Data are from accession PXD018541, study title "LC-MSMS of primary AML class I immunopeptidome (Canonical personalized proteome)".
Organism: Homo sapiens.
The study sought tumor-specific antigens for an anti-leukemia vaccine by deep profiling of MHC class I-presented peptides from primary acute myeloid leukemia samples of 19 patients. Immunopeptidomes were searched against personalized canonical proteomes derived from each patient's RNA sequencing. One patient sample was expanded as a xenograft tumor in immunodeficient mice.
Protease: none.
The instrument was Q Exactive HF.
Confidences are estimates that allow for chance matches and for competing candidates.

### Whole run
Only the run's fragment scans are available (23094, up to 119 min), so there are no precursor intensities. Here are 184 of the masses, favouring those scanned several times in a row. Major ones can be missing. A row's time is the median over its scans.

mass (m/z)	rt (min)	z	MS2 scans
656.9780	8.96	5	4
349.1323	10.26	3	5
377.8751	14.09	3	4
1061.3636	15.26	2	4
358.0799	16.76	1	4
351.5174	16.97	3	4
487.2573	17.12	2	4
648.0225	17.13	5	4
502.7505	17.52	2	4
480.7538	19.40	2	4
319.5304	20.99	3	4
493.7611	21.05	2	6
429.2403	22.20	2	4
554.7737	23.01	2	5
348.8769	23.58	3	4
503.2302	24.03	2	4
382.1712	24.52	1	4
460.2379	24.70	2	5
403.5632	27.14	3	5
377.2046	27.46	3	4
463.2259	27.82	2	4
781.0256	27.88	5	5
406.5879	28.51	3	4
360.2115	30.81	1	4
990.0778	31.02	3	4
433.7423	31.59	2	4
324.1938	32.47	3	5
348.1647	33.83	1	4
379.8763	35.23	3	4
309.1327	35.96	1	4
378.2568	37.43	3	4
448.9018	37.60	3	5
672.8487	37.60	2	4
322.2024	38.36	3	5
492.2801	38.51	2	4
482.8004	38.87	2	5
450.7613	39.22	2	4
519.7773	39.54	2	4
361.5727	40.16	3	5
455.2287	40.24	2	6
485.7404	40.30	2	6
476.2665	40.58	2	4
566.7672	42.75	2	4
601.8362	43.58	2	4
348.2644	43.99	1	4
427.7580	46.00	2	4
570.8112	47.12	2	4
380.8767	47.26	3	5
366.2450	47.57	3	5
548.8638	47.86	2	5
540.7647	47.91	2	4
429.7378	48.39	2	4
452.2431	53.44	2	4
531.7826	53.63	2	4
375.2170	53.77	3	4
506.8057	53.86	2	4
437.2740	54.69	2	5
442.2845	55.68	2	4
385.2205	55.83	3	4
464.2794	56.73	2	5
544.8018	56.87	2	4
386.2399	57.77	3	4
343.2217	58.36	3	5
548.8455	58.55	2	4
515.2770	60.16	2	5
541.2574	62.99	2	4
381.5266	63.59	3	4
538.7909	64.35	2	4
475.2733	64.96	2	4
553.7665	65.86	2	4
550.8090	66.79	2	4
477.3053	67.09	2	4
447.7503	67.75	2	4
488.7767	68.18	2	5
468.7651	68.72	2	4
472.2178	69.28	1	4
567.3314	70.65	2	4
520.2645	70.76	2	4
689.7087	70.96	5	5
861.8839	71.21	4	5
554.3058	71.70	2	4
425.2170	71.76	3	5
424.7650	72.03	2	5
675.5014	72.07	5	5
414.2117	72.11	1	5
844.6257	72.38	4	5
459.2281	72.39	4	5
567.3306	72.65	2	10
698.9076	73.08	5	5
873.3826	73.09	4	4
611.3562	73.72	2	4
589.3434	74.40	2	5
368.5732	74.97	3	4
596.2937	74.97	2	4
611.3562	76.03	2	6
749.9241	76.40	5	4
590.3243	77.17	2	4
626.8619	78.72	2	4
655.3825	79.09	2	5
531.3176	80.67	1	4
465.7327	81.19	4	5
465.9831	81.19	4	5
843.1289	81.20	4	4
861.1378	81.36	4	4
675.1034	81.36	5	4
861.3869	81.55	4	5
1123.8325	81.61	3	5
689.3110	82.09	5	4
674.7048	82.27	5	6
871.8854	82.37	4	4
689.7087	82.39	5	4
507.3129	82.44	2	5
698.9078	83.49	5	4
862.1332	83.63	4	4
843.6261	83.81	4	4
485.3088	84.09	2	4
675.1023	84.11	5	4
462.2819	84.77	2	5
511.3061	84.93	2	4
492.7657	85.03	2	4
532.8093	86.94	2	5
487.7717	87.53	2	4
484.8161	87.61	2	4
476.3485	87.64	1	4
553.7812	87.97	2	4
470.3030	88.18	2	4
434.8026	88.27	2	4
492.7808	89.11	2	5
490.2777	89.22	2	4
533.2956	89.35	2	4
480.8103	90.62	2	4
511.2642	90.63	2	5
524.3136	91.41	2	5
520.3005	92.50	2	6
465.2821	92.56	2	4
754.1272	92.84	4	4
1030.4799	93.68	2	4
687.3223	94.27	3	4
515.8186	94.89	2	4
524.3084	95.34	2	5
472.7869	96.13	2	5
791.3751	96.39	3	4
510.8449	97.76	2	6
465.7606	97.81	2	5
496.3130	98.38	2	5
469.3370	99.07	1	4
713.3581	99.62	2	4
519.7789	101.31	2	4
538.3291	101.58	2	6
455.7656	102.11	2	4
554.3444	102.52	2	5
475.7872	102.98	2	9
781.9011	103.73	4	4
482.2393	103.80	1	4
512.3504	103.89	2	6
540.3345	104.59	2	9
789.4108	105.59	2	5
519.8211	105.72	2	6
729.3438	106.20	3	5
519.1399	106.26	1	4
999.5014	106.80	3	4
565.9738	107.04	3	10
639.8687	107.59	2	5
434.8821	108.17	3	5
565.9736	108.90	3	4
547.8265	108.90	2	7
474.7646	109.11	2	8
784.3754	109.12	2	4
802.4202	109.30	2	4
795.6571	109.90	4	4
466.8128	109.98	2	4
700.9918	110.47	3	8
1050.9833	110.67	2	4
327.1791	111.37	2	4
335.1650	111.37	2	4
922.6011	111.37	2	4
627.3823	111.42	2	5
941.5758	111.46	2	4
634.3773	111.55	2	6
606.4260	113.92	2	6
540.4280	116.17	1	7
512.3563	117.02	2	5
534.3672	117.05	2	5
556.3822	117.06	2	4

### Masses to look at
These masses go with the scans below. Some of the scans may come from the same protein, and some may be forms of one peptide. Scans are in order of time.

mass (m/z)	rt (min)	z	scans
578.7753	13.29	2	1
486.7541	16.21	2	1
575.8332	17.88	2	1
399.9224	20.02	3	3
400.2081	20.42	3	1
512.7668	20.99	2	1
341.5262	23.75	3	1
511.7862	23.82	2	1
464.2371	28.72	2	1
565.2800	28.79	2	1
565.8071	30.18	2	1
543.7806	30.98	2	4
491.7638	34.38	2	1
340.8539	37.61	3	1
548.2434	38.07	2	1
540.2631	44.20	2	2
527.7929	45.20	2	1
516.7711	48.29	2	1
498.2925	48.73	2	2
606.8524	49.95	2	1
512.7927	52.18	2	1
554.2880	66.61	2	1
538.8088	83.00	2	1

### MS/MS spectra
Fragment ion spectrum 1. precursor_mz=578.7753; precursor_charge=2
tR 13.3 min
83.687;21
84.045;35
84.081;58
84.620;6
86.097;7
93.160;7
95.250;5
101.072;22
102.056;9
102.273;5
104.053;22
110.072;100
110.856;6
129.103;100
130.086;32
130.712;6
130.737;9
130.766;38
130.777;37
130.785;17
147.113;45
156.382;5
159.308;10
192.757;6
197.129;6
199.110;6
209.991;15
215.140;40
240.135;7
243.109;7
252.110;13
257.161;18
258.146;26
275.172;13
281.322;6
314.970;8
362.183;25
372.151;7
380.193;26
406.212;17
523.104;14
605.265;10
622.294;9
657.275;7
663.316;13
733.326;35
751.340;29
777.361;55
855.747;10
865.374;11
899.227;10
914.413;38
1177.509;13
Plausible peptides: {"ELHNQEMQK": 0.99}
Fragment annotation: 84.045 [immonium E-18], 84.081 [immonium K-17], 86.097 [immonium L/I], 101.072 [immonium Q], 102.056 [a1], 104.053 [immonium M], 110.072 [immonium H], 129.103 [y1-18], 130.086 [y1-17], 147.113 [y1], 215.140 [a2], 243.109 [NQ internal], 252.110 [HN internal], 257.161 [y2-18], 258.146 [y2-17], 275.172 [y2], 362.183 [b3-18], 372.151 [NQE internal], 380.193 [b3], 406.212 [y3], 605.265 [b5-17], 622.294 [b5], 663.316 [y5], 733.326 [b6-18], 751.340 [b6], 777.361 [y6], 914.413 [y7]

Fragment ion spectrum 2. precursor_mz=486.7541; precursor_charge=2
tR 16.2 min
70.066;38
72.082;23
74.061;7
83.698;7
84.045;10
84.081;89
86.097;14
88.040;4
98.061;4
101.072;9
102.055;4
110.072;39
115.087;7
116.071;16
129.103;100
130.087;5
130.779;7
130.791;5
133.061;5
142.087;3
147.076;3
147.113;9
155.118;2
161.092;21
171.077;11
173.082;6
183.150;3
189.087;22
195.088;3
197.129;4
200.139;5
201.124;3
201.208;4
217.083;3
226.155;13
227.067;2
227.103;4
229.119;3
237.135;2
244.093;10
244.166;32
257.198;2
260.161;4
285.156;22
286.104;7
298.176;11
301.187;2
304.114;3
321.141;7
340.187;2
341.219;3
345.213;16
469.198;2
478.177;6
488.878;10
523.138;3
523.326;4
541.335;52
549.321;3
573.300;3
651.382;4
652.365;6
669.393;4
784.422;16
Plausible peptides: {"STDQPVTPK": 0.99}
Fragment annotation: 70.066 [immonium P], 72.082 [immonium V], 74.061 [immonium T], 84.045 [immonium Q-17], 84.081 [immonium K-17], 88.040 [immonium D], 101.072 [immonium Q], 129.103 [y1-18], 130.087 [y1-17], 147.113 [y1], 161.092 [a2], 171.077 [b2-18], 189.087 [b2], 226.155 [y2-18], 244.166 [y2], 286.104 [b3-18], 298.176 [PVT internal], 304.114 [b3], 345.213 [y3], 523.326 [y5-18], 541.335 [y5], 651.382 [y6-18], 652.365 [y6-17], 669.393 [y6], 784.422 [y7]

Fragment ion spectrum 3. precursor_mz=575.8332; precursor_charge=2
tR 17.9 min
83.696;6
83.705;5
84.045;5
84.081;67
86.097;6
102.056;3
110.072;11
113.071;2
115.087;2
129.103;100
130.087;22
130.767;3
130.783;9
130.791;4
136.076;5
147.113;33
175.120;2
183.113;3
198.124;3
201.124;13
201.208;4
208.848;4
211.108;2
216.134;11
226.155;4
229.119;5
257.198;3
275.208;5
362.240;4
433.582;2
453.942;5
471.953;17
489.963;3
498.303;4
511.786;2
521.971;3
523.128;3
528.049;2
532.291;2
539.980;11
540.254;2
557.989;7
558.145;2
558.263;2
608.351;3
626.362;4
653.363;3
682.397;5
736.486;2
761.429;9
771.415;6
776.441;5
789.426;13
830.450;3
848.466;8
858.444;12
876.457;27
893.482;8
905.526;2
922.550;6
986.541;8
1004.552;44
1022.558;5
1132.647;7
Plausible peptides: {"EVLRAGYSKK": 0.99}
Fragment annotation: 84.045 [immonium E-18], 84.081 [immonium K-17], 86.097 [immonium L/I], 102.056 [a1], 129.103 [y1-18], 130.087 [y1-17], 136.076 [immonium Y], 147.113 [y1], 201.124 [a2], 211.108 [b2-18], 229.119 [b2], 257.198 [y2-18], 275.208 [y2], 362.240 [y3], 498.303 [b4], 608.351 [b6-18], 626.362 [b6], 653.363 [y6], 761.429 [a7], 771.415 [b7-18], 789.426 [b7], 848.466 [a8], 858.444 [b8-18], 876.457 [b8], 905.526 [y8-17], 922.550 [y8], 986.541 [b9-18], 1004.552 [b9]

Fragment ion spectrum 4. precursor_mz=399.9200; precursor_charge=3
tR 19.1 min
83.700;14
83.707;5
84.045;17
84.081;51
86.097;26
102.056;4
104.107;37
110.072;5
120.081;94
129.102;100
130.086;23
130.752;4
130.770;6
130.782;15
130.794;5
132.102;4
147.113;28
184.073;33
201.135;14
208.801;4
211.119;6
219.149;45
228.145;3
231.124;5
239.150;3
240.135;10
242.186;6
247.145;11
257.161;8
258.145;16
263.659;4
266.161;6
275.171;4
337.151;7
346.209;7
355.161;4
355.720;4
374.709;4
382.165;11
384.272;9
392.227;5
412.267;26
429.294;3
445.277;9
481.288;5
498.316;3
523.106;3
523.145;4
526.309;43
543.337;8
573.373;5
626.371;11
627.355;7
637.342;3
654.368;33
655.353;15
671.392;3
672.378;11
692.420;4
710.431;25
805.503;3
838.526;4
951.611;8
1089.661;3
Plausible peptides: {"FVLKHKVAQK": 0.99}
Fragment annotation: 84.045 [immonium Q-17], 84.081 [immonium K-17], 86.097 [immonium L/I], 110.072 [immonium H], 120.081 [immonium F], 129.102 [y1-18], 130.086 [y1-17], 147.113 [y1], 219.149 [a2], 247.145 [b2], 257.161 [y2-18], 258.145 [y2-17], 275.171 [y2], 346.209 [y3], 355.720 [y6^2], 445.277 [y4], 573.373 [y5], 710.431 [y6], 838.526 [y7], 951.611 [y8]

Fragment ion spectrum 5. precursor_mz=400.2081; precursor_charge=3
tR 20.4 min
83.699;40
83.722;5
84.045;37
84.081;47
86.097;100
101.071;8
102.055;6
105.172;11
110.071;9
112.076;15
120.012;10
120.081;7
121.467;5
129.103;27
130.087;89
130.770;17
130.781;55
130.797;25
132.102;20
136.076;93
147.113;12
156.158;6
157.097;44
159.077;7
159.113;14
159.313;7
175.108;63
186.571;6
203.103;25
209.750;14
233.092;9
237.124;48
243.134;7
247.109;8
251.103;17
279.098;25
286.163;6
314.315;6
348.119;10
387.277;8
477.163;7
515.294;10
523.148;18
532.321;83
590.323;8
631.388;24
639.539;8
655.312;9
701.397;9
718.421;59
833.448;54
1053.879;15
Plausible peptides: {"TTYDSVTRQK": 0.99}
Fragment annotation: 84.045 [immonium Q-17], 84.081 [immonium K-17], 101.071 [immonium Q], 129.103 [y1-18], 130.087 [y1-17], 136.076 [immonium Y], 147.113 [y1], 175.108 [a2], 203.103 [b2], 251.103 [YD-28 internal], 279.098 [YD internal], 515.294 [y4-17], 532.321 [y4], 631.388 [y5], 701.397 [y6-17], 718.421 [y6], 833.448 [y7]

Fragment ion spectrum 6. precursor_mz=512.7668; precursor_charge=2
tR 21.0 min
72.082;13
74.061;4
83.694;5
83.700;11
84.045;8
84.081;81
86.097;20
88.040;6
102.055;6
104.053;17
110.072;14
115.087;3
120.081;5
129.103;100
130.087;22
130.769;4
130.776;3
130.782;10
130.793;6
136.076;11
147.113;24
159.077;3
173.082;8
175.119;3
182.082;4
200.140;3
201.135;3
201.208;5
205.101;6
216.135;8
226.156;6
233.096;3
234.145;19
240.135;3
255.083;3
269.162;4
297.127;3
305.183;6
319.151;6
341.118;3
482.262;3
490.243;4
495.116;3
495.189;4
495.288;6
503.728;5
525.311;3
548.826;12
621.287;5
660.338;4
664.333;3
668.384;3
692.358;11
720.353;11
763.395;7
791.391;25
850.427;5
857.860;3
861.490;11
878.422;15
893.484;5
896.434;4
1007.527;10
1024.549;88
Plausible peptides: {"MTTRMVASK": 0.99}
Fragment annotation: 72.082 [immonium V], 74.061 [immonium T], 84.081 [immonium K-17], 104.053 [immonium M], 129.103 [y1-18], 130.087 [y1-17], 147.113 [y1], 205.101 [a2], 216.135 [y2-18], 233.096 [b2], 234.145 [y2], 305.183 [y3], 490.243 [b4], 621.287 [b5], 692.358 [a6], 720.353 [b6], 763.395 [a7], 791.391 [b7], 850.427 [a8], 878.422 [b8], 893.484 [y8]

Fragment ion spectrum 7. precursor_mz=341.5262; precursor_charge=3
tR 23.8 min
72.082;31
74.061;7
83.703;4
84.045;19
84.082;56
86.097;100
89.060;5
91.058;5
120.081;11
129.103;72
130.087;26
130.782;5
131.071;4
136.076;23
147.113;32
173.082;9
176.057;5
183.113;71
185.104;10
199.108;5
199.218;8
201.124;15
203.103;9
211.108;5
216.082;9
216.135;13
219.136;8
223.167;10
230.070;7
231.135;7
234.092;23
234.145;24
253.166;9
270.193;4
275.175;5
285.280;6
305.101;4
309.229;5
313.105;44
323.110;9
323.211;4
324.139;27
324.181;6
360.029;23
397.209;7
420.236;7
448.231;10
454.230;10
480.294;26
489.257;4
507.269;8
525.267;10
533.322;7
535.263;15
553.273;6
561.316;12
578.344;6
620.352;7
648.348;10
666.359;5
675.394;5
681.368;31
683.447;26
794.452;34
Compared with scan 3, the neutral mass is about 128.10 Da lighter. Shared peaks include scan 3's y1. Shifted by that mass: that scan's y3 to 234.145 (y2 here), y6 to 525.267 (y5 here), y8 to 794.452 (y7 here).
Plausible peptides: {"EVLRAGYSK": 0.99}
Fragment annotation: 72.082 [immonium V], 74.061 [y1^2], 84.045 [immonium E-18], 84.082 [immonium K-17], 86.097 [immonium L/I], 129.103 [y1-18], 130.087 [y1-17], 136.076 [immonium Y], 147.113 [y1], 199.108 [y3^2], 201.124 [a2], 211.108 [b2-18], 216.135 [y2-18], 234.145 [y2], 397.209 [y3], 448.231 [RAGY internal], 454.230 [y4], 480.294 [b4-18], 525.267 [y5], 681.368 [y6], 794.452 [y7]

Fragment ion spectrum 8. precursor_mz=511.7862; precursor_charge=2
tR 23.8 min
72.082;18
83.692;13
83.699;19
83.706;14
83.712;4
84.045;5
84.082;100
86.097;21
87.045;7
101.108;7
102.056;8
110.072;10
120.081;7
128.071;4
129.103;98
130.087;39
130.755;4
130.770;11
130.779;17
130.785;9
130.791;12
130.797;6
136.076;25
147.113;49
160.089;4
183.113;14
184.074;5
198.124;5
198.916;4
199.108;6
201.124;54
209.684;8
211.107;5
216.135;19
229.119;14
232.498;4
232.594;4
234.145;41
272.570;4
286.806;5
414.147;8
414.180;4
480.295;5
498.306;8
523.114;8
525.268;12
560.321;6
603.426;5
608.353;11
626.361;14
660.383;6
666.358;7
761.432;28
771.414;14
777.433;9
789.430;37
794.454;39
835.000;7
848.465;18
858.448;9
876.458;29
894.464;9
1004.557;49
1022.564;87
Same neutral mass as scan 7, at another charge and at about the same time. Recurring here: scan 7's y1, y2, y5 and y7.
Plausible peptides: {"EVLRAGYSK": 0.99}
Fragment annotation: 72.082 [immonium V], 84.045 [immonium E-18], 84.082 [immonium K-17], 86.097 [immonium L/I], 101.108 [immonium K], 102.056 [a1], 129.103 [y1-18], 130.087 [y1-17], 136.076 [immonium Y], 147.113 [y1], 201.124 [a2], 211.107 [b2-18], 216.135 [y2-18], 229.119 [b2], 234.145 [y2], 480.295 [b4-18], 498.306 [b4], 525.268 [y5], 608.353 [b6-18], 626.361 [b6], 761.432 [a7], 771.414 [b7-18], 777.433 [y7-17], 789.430 [b7], 794.454 [y7], 848.465 [a8], 858.448 [b8-18], 876.458 [b8], 1022.564 [p]

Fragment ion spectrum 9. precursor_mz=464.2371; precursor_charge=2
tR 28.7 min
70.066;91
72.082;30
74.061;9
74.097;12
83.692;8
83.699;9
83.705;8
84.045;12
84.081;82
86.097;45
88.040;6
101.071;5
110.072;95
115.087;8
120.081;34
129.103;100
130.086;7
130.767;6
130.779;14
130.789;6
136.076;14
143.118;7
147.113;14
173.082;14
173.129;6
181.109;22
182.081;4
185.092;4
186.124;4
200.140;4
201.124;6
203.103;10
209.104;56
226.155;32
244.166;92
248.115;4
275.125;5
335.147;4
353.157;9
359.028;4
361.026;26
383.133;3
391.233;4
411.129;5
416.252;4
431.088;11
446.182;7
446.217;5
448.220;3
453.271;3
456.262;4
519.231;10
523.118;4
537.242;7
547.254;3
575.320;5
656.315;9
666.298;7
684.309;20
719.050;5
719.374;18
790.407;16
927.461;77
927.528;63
Plausible peptides: {"HAGSPSFPK": 0.99}
Fragment annotation: 70.066 [immonium P], 84.081 [immonium K-17], 110.072 [immonium H], 120.081 [immonium F], 129.103 [y1-18], 130.086 [y1-17], 147.113 [y1], 181.109 [a2], 185.092 [SP internal], 209.104 [b2], 226.155 [y2-18], 244.166 [y2], 248.115 [b3-18], 335.147 [b4-18], 353.157 [b4], 391.233 [y3], 519.231 [b6-18], 537.242 [b6], 575.320 [y5], 656.315 [a7], 666.298 [b7-18], 684.309 [b7], 719.374 [y7], 790.407 [y8]

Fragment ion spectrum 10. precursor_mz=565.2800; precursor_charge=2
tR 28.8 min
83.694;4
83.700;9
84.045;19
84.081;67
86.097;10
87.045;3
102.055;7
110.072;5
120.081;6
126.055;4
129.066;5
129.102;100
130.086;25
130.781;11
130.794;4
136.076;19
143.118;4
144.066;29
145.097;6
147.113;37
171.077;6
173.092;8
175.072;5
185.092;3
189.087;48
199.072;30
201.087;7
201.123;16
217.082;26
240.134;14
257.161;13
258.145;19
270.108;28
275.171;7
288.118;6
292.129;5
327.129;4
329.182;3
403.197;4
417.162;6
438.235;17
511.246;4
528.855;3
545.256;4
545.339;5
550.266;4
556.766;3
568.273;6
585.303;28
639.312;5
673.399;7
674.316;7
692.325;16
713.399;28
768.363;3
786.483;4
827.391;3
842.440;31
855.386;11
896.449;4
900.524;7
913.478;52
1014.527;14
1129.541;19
Plausible peptides: {"DTAEKFYQK": 0.99}
Fragment annotation: 84.045 [immonium E-18], 84.081 [immonium K-17], 102.055 [immonium E], 120.081 [immonium F], 129.102 [y1-18], 130.086 [y1-17], 136.076 [immonium Y], 145.097 [TA-28 internal], 147.113 [y1], 173.092 [TA internal], 189.087 [a2], 199.072 [b2-18], 201.087 [AE internal], 217.082 [b2], 257.161 [y2-18], 258.145 [y2-17], 270.108 [b3-18], 275.171 [y2], 288.118 [b3], 292.129 [YQ internal], 329.182 [AEK internal], 417.162 [b4], 438.235 [y3], 545.256 [b5], 556.766 [p-17^2], 568.273 [y4-17], 585.303 [y4], 674.316 [b6-18], 692.325 [b6], 713.399 [y5], 827.391 [a7], 842.440 [y6], 855.386 [b7], 896.449 [y7-17], 913.478 [y7], 1014.527 [y8]
Probable co-eluting peptide: ETNLQLREK, charge 2, m/z 565.81; its peaks: 545.339 [y4], 673.399 [y5], 786.483 [y6], 900.524 [y7]

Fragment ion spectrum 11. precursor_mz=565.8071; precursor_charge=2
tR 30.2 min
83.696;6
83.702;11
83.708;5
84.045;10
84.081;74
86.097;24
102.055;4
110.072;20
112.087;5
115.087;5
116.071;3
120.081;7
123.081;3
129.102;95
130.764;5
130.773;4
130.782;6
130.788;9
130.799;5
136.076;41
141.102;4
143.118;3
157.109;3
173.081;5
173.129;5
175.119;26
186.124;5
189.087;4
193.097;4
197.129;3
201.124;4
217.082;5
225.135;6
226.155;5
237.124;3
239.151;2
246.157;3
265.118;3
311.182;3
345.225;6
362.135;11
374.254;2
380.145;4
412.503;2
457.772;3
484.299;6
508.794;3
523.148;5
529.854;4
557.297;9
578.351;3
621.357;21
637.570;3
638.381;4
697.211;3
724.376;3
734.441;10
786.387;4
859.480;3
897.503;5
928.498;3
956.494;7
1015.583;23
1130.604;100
Plausible peptides: {"DTYLHRVAR": 0.99}
Fragment annotation: 86.097 [immonium L/I], 110.072 [immonium H], 112.087 [immonium R-17], 136.076 [immonium Y], 157.109 [y1-18], 175.119 [y1], 189.087 [a2], 217.082 [b2], 246.157 [y2], 311.182 [y5-17^2], 345.225 [y3], 362.135 [b3-18], 380.145 [b3], 457.772 [y7^2], 484.299 [y4-17], 557.297 [p-17^2], 621.357 [y5-17], 638.381 [y5], 734.441 [y6-17], 786.387 [b6], 897.503 [y7-17], 928.498 [a8], 956.494 [b8], 1015.583 [y8], 1130.604 [p]

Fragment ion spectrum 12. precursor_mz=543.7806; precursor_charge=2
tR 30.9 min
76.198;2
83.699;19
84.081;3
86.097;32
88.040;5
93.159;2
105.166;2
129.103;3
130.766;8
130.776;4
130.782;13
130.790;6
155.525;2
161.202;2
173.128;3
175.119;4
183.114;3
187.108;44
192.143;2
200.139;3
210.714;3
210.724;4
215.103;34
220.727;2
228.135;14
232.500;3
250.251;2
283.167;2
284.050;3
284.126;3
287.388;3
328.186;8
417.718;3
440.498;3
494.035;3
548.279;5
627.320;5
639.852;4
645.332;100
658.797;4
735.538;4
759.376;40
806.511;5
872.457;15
Plausible peptides: {"DVLNPSGTQR": 0.99}
Fragment annotation: 86.097 [immonium L/I], 88.040 [a1], 175.119 [y1], 187.108 [a2], 200.139 [LN-28 internal], 215.103 [b2], 228.135 [LN internal], 328.186 [b3], 548.279 [y5], 627.320 [y6-18], 645.332 [y6], 759.376 [y7], 872.457 [y8]

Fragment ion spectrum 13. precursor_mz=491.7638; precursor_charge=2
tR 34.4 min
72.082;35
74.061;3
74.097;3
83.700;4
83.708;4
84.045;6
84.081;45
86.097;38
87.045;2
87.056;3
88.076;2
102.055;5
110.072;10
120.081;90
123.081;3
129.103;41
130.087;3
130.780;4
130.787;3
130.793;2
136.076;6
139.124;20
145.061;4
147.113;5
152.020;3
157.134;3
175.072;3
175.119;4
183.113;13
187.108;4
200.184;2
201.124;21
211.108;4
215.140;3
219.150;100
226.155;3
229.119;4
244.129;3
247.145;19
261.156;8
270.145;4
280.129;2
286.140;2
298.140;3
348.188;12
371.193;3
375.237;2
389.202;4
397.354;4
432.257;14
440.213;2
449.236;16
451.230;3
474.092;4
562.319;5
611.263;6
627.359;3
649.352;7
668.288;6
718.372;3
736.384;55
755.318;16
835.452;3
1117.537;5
Plausible peptides: {"FVSSITSNK": 0.99}
Fragment annotation: 72.082 [immonium V], 74.061 [immonium T], 84.081 [immonium K-17], 86.097 [immonium L/I], 87.056 [immonium N], 120.081 [immonium F], 129.103 [y1-18], 130.087 [y1-17], 147.113 [y1], 175.072 [SS internal], 183.113 [SI-18 internal], 187.108 [VS internal], 201.124 [SI internal], 215.140 [IT internal], 219.150 [a2], 244.129 [y2-17], 247.145 [b2], 261.156 [y2], 348.188 [y3], 389.202 [SSIT internal], 449.236 [y4], 562.319 [y5], 649.352 [y6], 718.372 [y7-18], 736.384 [y7], 835.452 [y8]

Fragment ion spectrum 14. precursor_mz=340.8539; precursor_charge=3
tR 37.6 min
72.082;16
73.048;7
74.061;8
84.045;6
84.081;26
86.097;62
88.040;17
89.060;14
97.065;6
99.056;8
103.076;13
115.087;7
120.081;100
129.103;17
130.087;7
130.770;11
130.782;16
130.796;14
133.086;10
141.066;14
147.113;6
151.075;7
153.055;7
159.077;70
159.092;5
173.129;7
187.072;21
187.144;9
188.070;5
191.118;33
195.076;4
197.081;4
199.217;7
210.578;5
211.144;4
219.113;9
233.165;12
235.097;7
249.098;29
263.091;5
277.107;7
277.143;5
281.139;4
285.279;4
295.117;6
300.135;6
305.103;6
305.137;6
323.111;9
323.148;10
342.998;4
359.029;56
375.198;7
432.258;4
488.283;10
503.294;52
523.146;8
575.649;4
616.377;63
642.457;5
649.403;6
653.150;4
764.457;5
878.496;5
Plausible peptides: {"DAAFLAREK": 0.90}
Fragment annotation: 74.061 [y1^2], 84.045 [immonium E-18], 84.081 [immonium K-17], 86.097 [immonium L/I], 88.040 [a1], 120.081 [immonium F], 129.103 [y1-18], 130.087 [y1-17], 147.113 [y1], 159.077 [a2], 187.072 [b2], 191.118 [AF-28 internal], 219.113 [AF internal], 432.258 [y3], 503.294 [y4], 616.377 [y5]

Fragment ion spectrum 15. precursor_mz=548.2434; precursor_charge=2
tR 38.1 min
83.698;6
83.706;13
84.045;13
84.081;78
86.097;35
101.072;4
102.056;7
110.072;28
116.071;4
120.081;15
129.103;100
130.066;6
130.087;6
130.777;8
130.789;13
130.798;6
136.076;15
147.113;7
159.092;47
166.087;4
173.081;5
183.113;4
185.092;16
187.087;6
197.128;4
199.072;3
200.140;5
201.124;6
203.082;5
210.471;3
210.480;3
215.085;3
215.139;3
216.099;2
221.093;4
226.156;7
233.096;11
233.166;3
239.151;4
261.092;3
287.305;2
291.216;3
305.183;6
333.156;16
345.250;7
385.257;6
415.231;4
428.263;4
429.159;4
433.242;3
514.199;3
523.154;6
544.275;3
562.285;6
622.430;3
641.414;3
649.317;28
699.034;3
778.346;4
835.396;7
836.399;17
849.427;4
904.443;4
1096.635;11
Plausible peptides: {"EMWSEQSAK": 0.99}
Fragment annotation: 84.045 [immonium E-18], 84.081 [immonium K-17], 101.072 [immonium Q], 102.056 [a1], 129.103 [y1-18], 130.087 [y1-17], 147.113 [y1], 159.092 [immonium W], 200.140 [y2-18], 201.124 [y2-17], 233.096 [a2], 261.092 [b2], 305.183 [y3], 415.231 [y4-18], 429.159 [b3-18], 433.242 [y4], 544.275 [y5-18], 562.285 [y5], 649.317 [y6], 835.396 [y7]

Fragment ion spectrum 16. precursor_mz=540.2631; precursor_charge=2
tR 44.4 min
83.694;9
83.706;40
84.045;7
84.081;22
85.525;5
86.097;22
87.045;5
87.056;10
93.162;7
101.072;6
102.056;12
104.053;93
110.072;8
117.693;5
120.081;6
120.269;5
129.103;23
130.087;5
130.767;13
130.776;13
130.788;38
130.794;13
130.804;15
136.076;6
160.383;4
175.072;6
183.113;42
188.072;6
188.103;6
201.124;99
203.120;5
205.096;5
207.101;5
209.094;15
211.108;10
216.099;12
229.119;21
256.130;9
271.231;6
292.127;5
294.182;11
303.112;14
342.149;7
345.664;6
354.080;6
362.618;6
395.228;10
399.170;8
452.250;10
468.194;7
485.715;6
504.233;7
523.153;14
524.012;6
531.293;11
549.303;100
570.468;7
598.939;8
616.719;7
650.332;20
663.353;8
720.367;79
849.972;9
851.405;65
Plausible peptides: {"EVMGNPGTFK": 0.99}
Fragment annotation: 84.045 [immonium E-18], 84.081 [immonium K-17], 87.056 [immonium N], 102.056 [a1], 104.053 [immonium M], 120.081 [immonium F], 129.103 [y1-18], 130.087 [y1-17], 201.124 [a2], 211.108 [b2-18], 229.119 [b2], 256.130 [PGT internal], 294.182 [y2], 303.112 [MGN internal], 342.149 [b3-18], 395.228 [y3], 399.170 [b4-18], 452.250 [y4], 531.293 [y5-18], 549.303 [y5], 663.353 [y6], 720.367 [y7], 851.405 [y8]

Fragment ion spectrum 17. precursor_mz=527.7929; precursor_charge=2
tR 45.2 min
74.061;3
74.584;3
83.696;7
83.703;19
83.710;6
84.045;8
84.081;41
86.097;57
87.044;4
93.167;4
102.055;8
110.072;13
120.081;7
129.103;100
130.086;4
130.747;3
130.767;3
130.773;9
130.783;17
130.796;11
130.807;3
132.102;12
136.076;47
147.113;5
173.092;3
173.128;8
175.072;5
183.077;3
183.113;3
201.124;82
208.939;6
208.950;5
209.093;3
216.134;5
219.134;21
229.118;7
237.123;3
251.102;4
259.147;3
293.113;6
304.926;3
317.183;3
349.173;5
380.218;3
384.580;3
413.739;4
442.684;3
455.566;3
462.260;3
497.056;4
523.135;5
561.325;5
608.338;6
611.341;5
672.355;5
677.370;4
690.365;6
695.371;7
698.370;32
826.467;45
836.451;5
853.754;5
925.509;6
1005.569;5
Plausible peptides: {"DIKSKTYSL": 0.85, "something unlisted": 0.15}
Fragment annotation: 74.061 [immonium T], 84.081 [immonium K-17], 86.097 [immonium L/I], 132.102 [y1], 136.076 [immonium Y], 201.124 [a2], 216.134 [KS internal], 219.134 [y2], 229.118 [b2], 251.102 [YS internal], 317.183 [SKT internal], 413.739 [y7^2], 611.341 [y5], 698.370 [y6], 826.467 [y7], 836.451 [b7]

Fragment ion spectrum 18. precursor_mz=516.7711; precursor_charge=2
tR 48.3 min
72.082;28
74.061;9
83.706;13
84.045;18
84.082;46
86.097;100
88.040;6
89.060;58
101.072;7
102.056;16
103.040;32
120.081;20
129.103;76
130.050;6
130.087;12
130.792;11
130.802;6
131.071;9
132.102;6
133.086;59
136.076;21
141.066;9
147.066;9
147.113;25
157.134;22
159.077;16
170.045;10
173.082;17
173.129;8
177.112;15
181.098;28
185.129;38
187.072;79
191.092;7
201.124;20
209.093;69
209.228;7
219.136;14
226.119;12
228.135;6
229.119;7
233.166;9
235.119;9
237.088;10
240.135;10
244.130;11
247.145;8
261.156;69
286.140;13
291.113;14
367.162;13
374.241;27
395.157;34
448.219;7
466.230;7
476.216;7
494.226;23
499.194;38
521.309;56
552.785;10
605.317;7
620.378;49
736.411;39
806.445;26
Plausible peptides: {"EPGEVFINK": 0.99}
Fragment annotation: 72.082 [immonium V], 84.045 [immonium E-18], 84.082 [immonium K-17], 86.097 [immonium L/I], 102.056 [a1], 120.081 [immonium F], 129.103 [y1-18], 130.087 [y1-17], 147.113 [y1], 209.093 [b2-18], 244.130 [y2-17], 261.156 [y2], 286.140 [GEV internal], 374.241 [y3], 395.157 [b4-18], 494.226 [b5-18], 521.309 [y4], 620.378 [y5], 806.445 [y7]

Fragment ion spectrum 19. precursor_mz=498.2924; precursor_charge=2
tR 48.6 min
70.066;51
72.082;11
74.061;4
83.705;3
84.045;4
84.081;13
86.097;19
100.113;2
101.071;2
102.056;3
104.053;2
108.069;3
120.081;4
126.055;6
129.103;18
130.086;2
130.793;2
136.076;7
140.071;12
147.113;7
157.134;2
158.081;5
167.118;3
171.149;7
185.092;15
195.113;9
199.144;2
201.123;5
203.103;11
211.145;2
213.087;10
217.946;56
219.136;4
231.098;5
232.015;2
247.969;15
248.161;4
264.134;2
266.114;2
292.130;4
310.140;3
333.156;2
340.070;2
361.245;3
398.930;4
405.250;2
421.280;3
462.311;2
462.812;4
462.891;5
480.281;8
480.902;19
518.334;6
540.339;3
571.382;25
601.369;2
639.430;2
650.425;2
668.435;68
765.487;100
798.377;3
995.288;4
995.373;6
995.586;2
Plausible peptides: {"ETPPPLLTK": 0.99}
Fragment annotation: 70.066 [immonium P], 74.061 [immonium T], 84.045 [immonium E-18], 84.081 [immonium K-17], 86.097 [immonium L/I], 102.056 [a1], 129.103 [y1-18], 130.086 [y1-17], 147.113 [y1], 167.118 [PP-28 internal], 195.113 [PP internal], 203.103 [a2], 211.145 [PL internal], 213.087 [b2-18], 231.098 [b2], 248.161 [y2], 310.140 [b3-18], 361.245 [y3], 405.250 [PPPL internal], 421.280 [PPLL internal], 518.334 [PPPLL internal], 571.382 [y5], 650.425 [y6-18], 668.435 [y6], 765.487 [y7]

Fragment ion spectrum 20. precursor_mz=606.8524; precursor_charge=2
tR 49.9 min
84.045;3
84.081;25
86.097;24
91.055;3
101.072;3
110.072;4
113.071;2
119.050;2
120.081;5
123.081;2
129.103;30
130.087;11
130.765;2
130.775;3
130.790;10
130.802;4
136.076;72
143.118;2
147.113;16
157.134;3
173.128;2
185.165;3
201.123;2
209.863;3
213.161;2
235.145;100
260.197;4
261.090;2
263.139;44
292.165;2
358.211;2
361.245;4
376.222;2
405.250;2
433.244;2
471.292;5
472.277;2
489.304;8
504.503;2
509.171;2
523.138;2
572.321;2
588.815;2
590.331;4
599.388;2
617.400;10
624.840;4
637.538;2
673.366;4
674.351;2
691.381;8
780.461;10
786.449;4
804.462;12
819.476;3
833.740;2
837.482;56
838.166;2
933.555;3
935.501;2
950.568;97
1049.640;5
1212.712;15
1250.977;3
Plausible peptides: {"YVLGYKQTLK": 0.99}
Fragment annotation: 84.045 [immonium Q-17], 84.081 [immonium K-17], 86.097 [immonium L/I], 101.072 [immonium Q], 129.103 [y1-18], 130.087 [y1-17], 136.076 [immonium Y], 147.113 [y1], 185.165 [VL-28 internal], 213.161 [VL internal], 235.145 [a2], 260.197 [y2], 263.139 [b2], 292.165 [YK internal], 358.211 [b3-18], 361.245 [y3], 376.222 [b3], 405.250 [a4], 433.244 [b4], 471.292 [y4-18], 472.277 [y4-17], 489.304 [y4], 599.388 [y5-18], 617.400 [y5], 780.461 [y6], 819.476 [y7-18], 837.482 [y7], 935.501 [b8-18], 950.568 [y8], 1049.640 [y9]

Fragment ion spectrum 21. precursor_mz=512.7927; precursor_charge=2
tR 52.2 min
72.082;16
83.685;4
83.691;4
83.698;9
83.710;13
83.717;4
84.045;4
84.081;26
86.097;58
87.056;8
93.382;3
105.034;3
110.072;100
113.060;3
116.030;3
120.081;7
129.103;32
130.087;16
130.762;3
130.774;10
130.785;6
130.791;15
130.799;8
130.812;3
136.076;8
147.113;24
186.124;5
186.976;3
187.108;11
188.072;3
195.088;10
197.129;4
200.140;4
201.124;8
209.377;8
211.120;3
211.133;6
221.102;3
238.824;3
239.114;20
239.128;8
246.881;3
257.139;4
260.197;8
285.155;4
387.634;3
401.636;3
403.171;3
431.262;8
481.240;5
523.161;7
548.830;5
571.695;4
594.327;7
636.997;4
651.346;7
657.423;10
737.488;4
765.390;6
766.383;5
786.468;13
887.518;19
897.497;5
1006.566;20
Plausible peptides: {"HTELLGNLK": 0.99}
Fragment annotation: 84.045 [immonium E-18], 84.081 [immonium K-17], 86.097 [immonium L/I], 87.056 [immonium N], 110.072 [immonium H], 129.103 [y1-18], 130.087 [y1-17], 147.113 [y1], 211.120 [a2], 221.102 [b2-18], 239.114 [b2], 260.197 [y2], 285.155 [LGN internal], 431.262 [y4], 481.240 [b4], 594.327 [b5], 651.346 [b6], 657.423 [y6], 765.390 [b7], 786.468 [y7], 887.518 [y8]

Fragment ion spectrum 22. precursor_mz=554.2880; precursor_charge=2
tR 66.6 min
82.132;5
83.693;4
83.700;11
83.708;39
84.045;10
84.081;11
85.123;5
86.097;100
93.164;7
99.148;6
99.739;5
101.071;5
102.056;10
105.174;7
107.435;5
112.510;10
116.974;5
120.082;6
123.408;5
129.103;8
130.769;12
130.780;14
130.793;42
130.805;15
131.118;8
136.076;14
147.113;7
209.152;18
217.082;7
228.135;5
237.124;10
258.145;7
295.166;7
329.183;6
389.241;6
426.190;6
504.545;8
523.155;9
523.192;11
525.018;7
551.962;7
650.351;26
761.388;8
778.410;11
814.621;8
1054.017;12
Plausible peptides: {"ESLQFNLEK": 0.99}
Fragment annotation: 84.045 [immonium E-18], 84.081 [immonium K-17], 86.097 [immonium L/I], 101.071 [immonium Q], 102.056 [a1], 120.082 [immonium F], 129.103 [y1-18], 147.113 [y1], 217.082 [b2], 258.145 [y2-18], 329.183 [SLQ internal], 389.241 [y3], 650.351 [y5], 761.388 [y6-17], 778.410 [y6]

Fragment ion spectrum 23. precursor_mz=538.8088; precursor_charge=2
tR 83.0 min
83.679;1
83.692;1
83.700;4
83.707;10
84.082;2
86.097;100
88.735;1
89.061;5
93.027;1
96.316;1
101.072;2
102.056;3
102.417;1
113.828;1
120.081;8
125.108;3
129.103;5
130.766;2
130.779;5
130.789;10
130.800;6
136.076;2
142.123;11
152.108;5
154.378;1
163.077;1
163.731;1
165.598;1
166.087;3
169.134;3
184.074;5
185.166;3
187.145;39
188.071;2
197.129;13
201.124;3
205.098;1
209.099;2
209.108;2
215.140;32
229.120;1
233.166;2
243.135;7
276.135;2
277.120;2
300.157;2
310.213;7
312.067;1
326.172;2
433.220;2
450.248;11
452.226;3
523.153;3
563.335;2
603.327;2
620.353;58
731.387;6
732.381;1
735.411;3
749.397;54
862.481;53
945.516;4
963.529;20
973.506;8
Plausible peptides: {"LTLEGIRQF": 0.99}
Fragment annotation: 86.097 [immonium L/I], 101.072 [immonium Q], 102.056 [immonium E], 120.081 [immonium F], 166.087 [y1], 187.145 [a2], 197.129 [b2-18], 215.140 [b2], 243.135 [LE internal], 276.135 [y2-18], 277.120 [y2-17], 300.157 [LEG internal], 310.213 [b3-18], 433.220 [y3-17], 450.248 [y3], 563.335 [y4], 603.327 [y5-17], 620.353 [y5], 731.387 [y6-18], 749.397 [y6], 862.481 [y7], 945.516 [y8-18], 963.529 [y8]

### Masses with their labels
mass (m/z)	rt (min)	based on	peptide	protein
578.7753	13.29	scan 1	ELHNQEMQK	SFPQ
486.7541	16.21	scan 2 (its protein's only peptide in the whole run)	STDQPVTPK	MDC1 (rests on one peptide)
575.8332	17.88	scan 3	EVLRAGYSKK	NPR3
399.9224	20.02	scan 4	FVLKHKVAQK	SSR3
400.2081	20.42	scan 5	TTYDSVTRQK	MR1
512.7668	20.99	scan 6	MTTRMVASK	PSMB10
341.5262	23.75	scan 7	EVLRAGYSK	NPR3
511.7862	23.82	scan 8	EVLRAGYSK	NPR3
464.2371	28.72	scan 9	HAGSPSFPK	RFX2
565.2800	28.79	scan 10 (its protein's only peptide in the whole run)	DTAEKFYQK	HSD17B7 (rests on one peptide)
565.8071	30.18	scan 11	DTYLHRVAR	DDX39B (or a close relative)
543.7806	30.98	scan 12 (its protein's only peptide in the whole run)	DVLNPSGTQR	SEC16A (rests on one peptide)
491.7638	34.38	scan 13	FVSSITSNK	STK10
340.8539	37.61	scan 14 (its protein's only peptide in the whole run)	DAAFLAREK	ERLIN1 (or a close relative) (rests on one peptide)
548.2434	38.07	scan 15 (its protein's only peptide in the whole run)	EMWSEQSAK	HMGB2 (rests on one peptide)
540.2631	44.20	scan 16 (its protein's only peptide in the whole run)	EVMGNPGTFK	RMDN1 (rests on one peptide)
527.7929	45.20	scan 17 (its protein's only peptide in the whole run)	DIKSKTYSL	RNF8 (rests on one peptide)
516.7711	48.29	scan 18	EPGEVFINK	SFPQ
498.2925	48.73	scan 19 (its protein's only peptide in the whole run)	ETPPPLLTK	ACIN1 (rests on one peptide)
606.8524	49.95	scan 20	YVLGYKQTLK	RPL30
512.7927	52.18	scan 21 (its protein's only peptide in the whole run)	HTELLGNLK	BBS2 (rests on one peptide)
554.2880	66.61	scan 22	ESLQFNLEK	TP53BP1
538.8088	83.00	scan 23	LTLEGIRQF	EIF4A1

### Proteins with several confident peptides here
- Scans 1 and 18: 2 peptides of Splicing factor, proline- and glutamine-rich (SFPQ, P23246). These scans cover residues 322-330 and 551-559 of its 707 residues.
- Scans 3, 7 and 8: 2 peptides of Atrial natriuretic peptide receptor 3 (NPR3, P17342). These scans cover residues 374-383 of its 541 residues.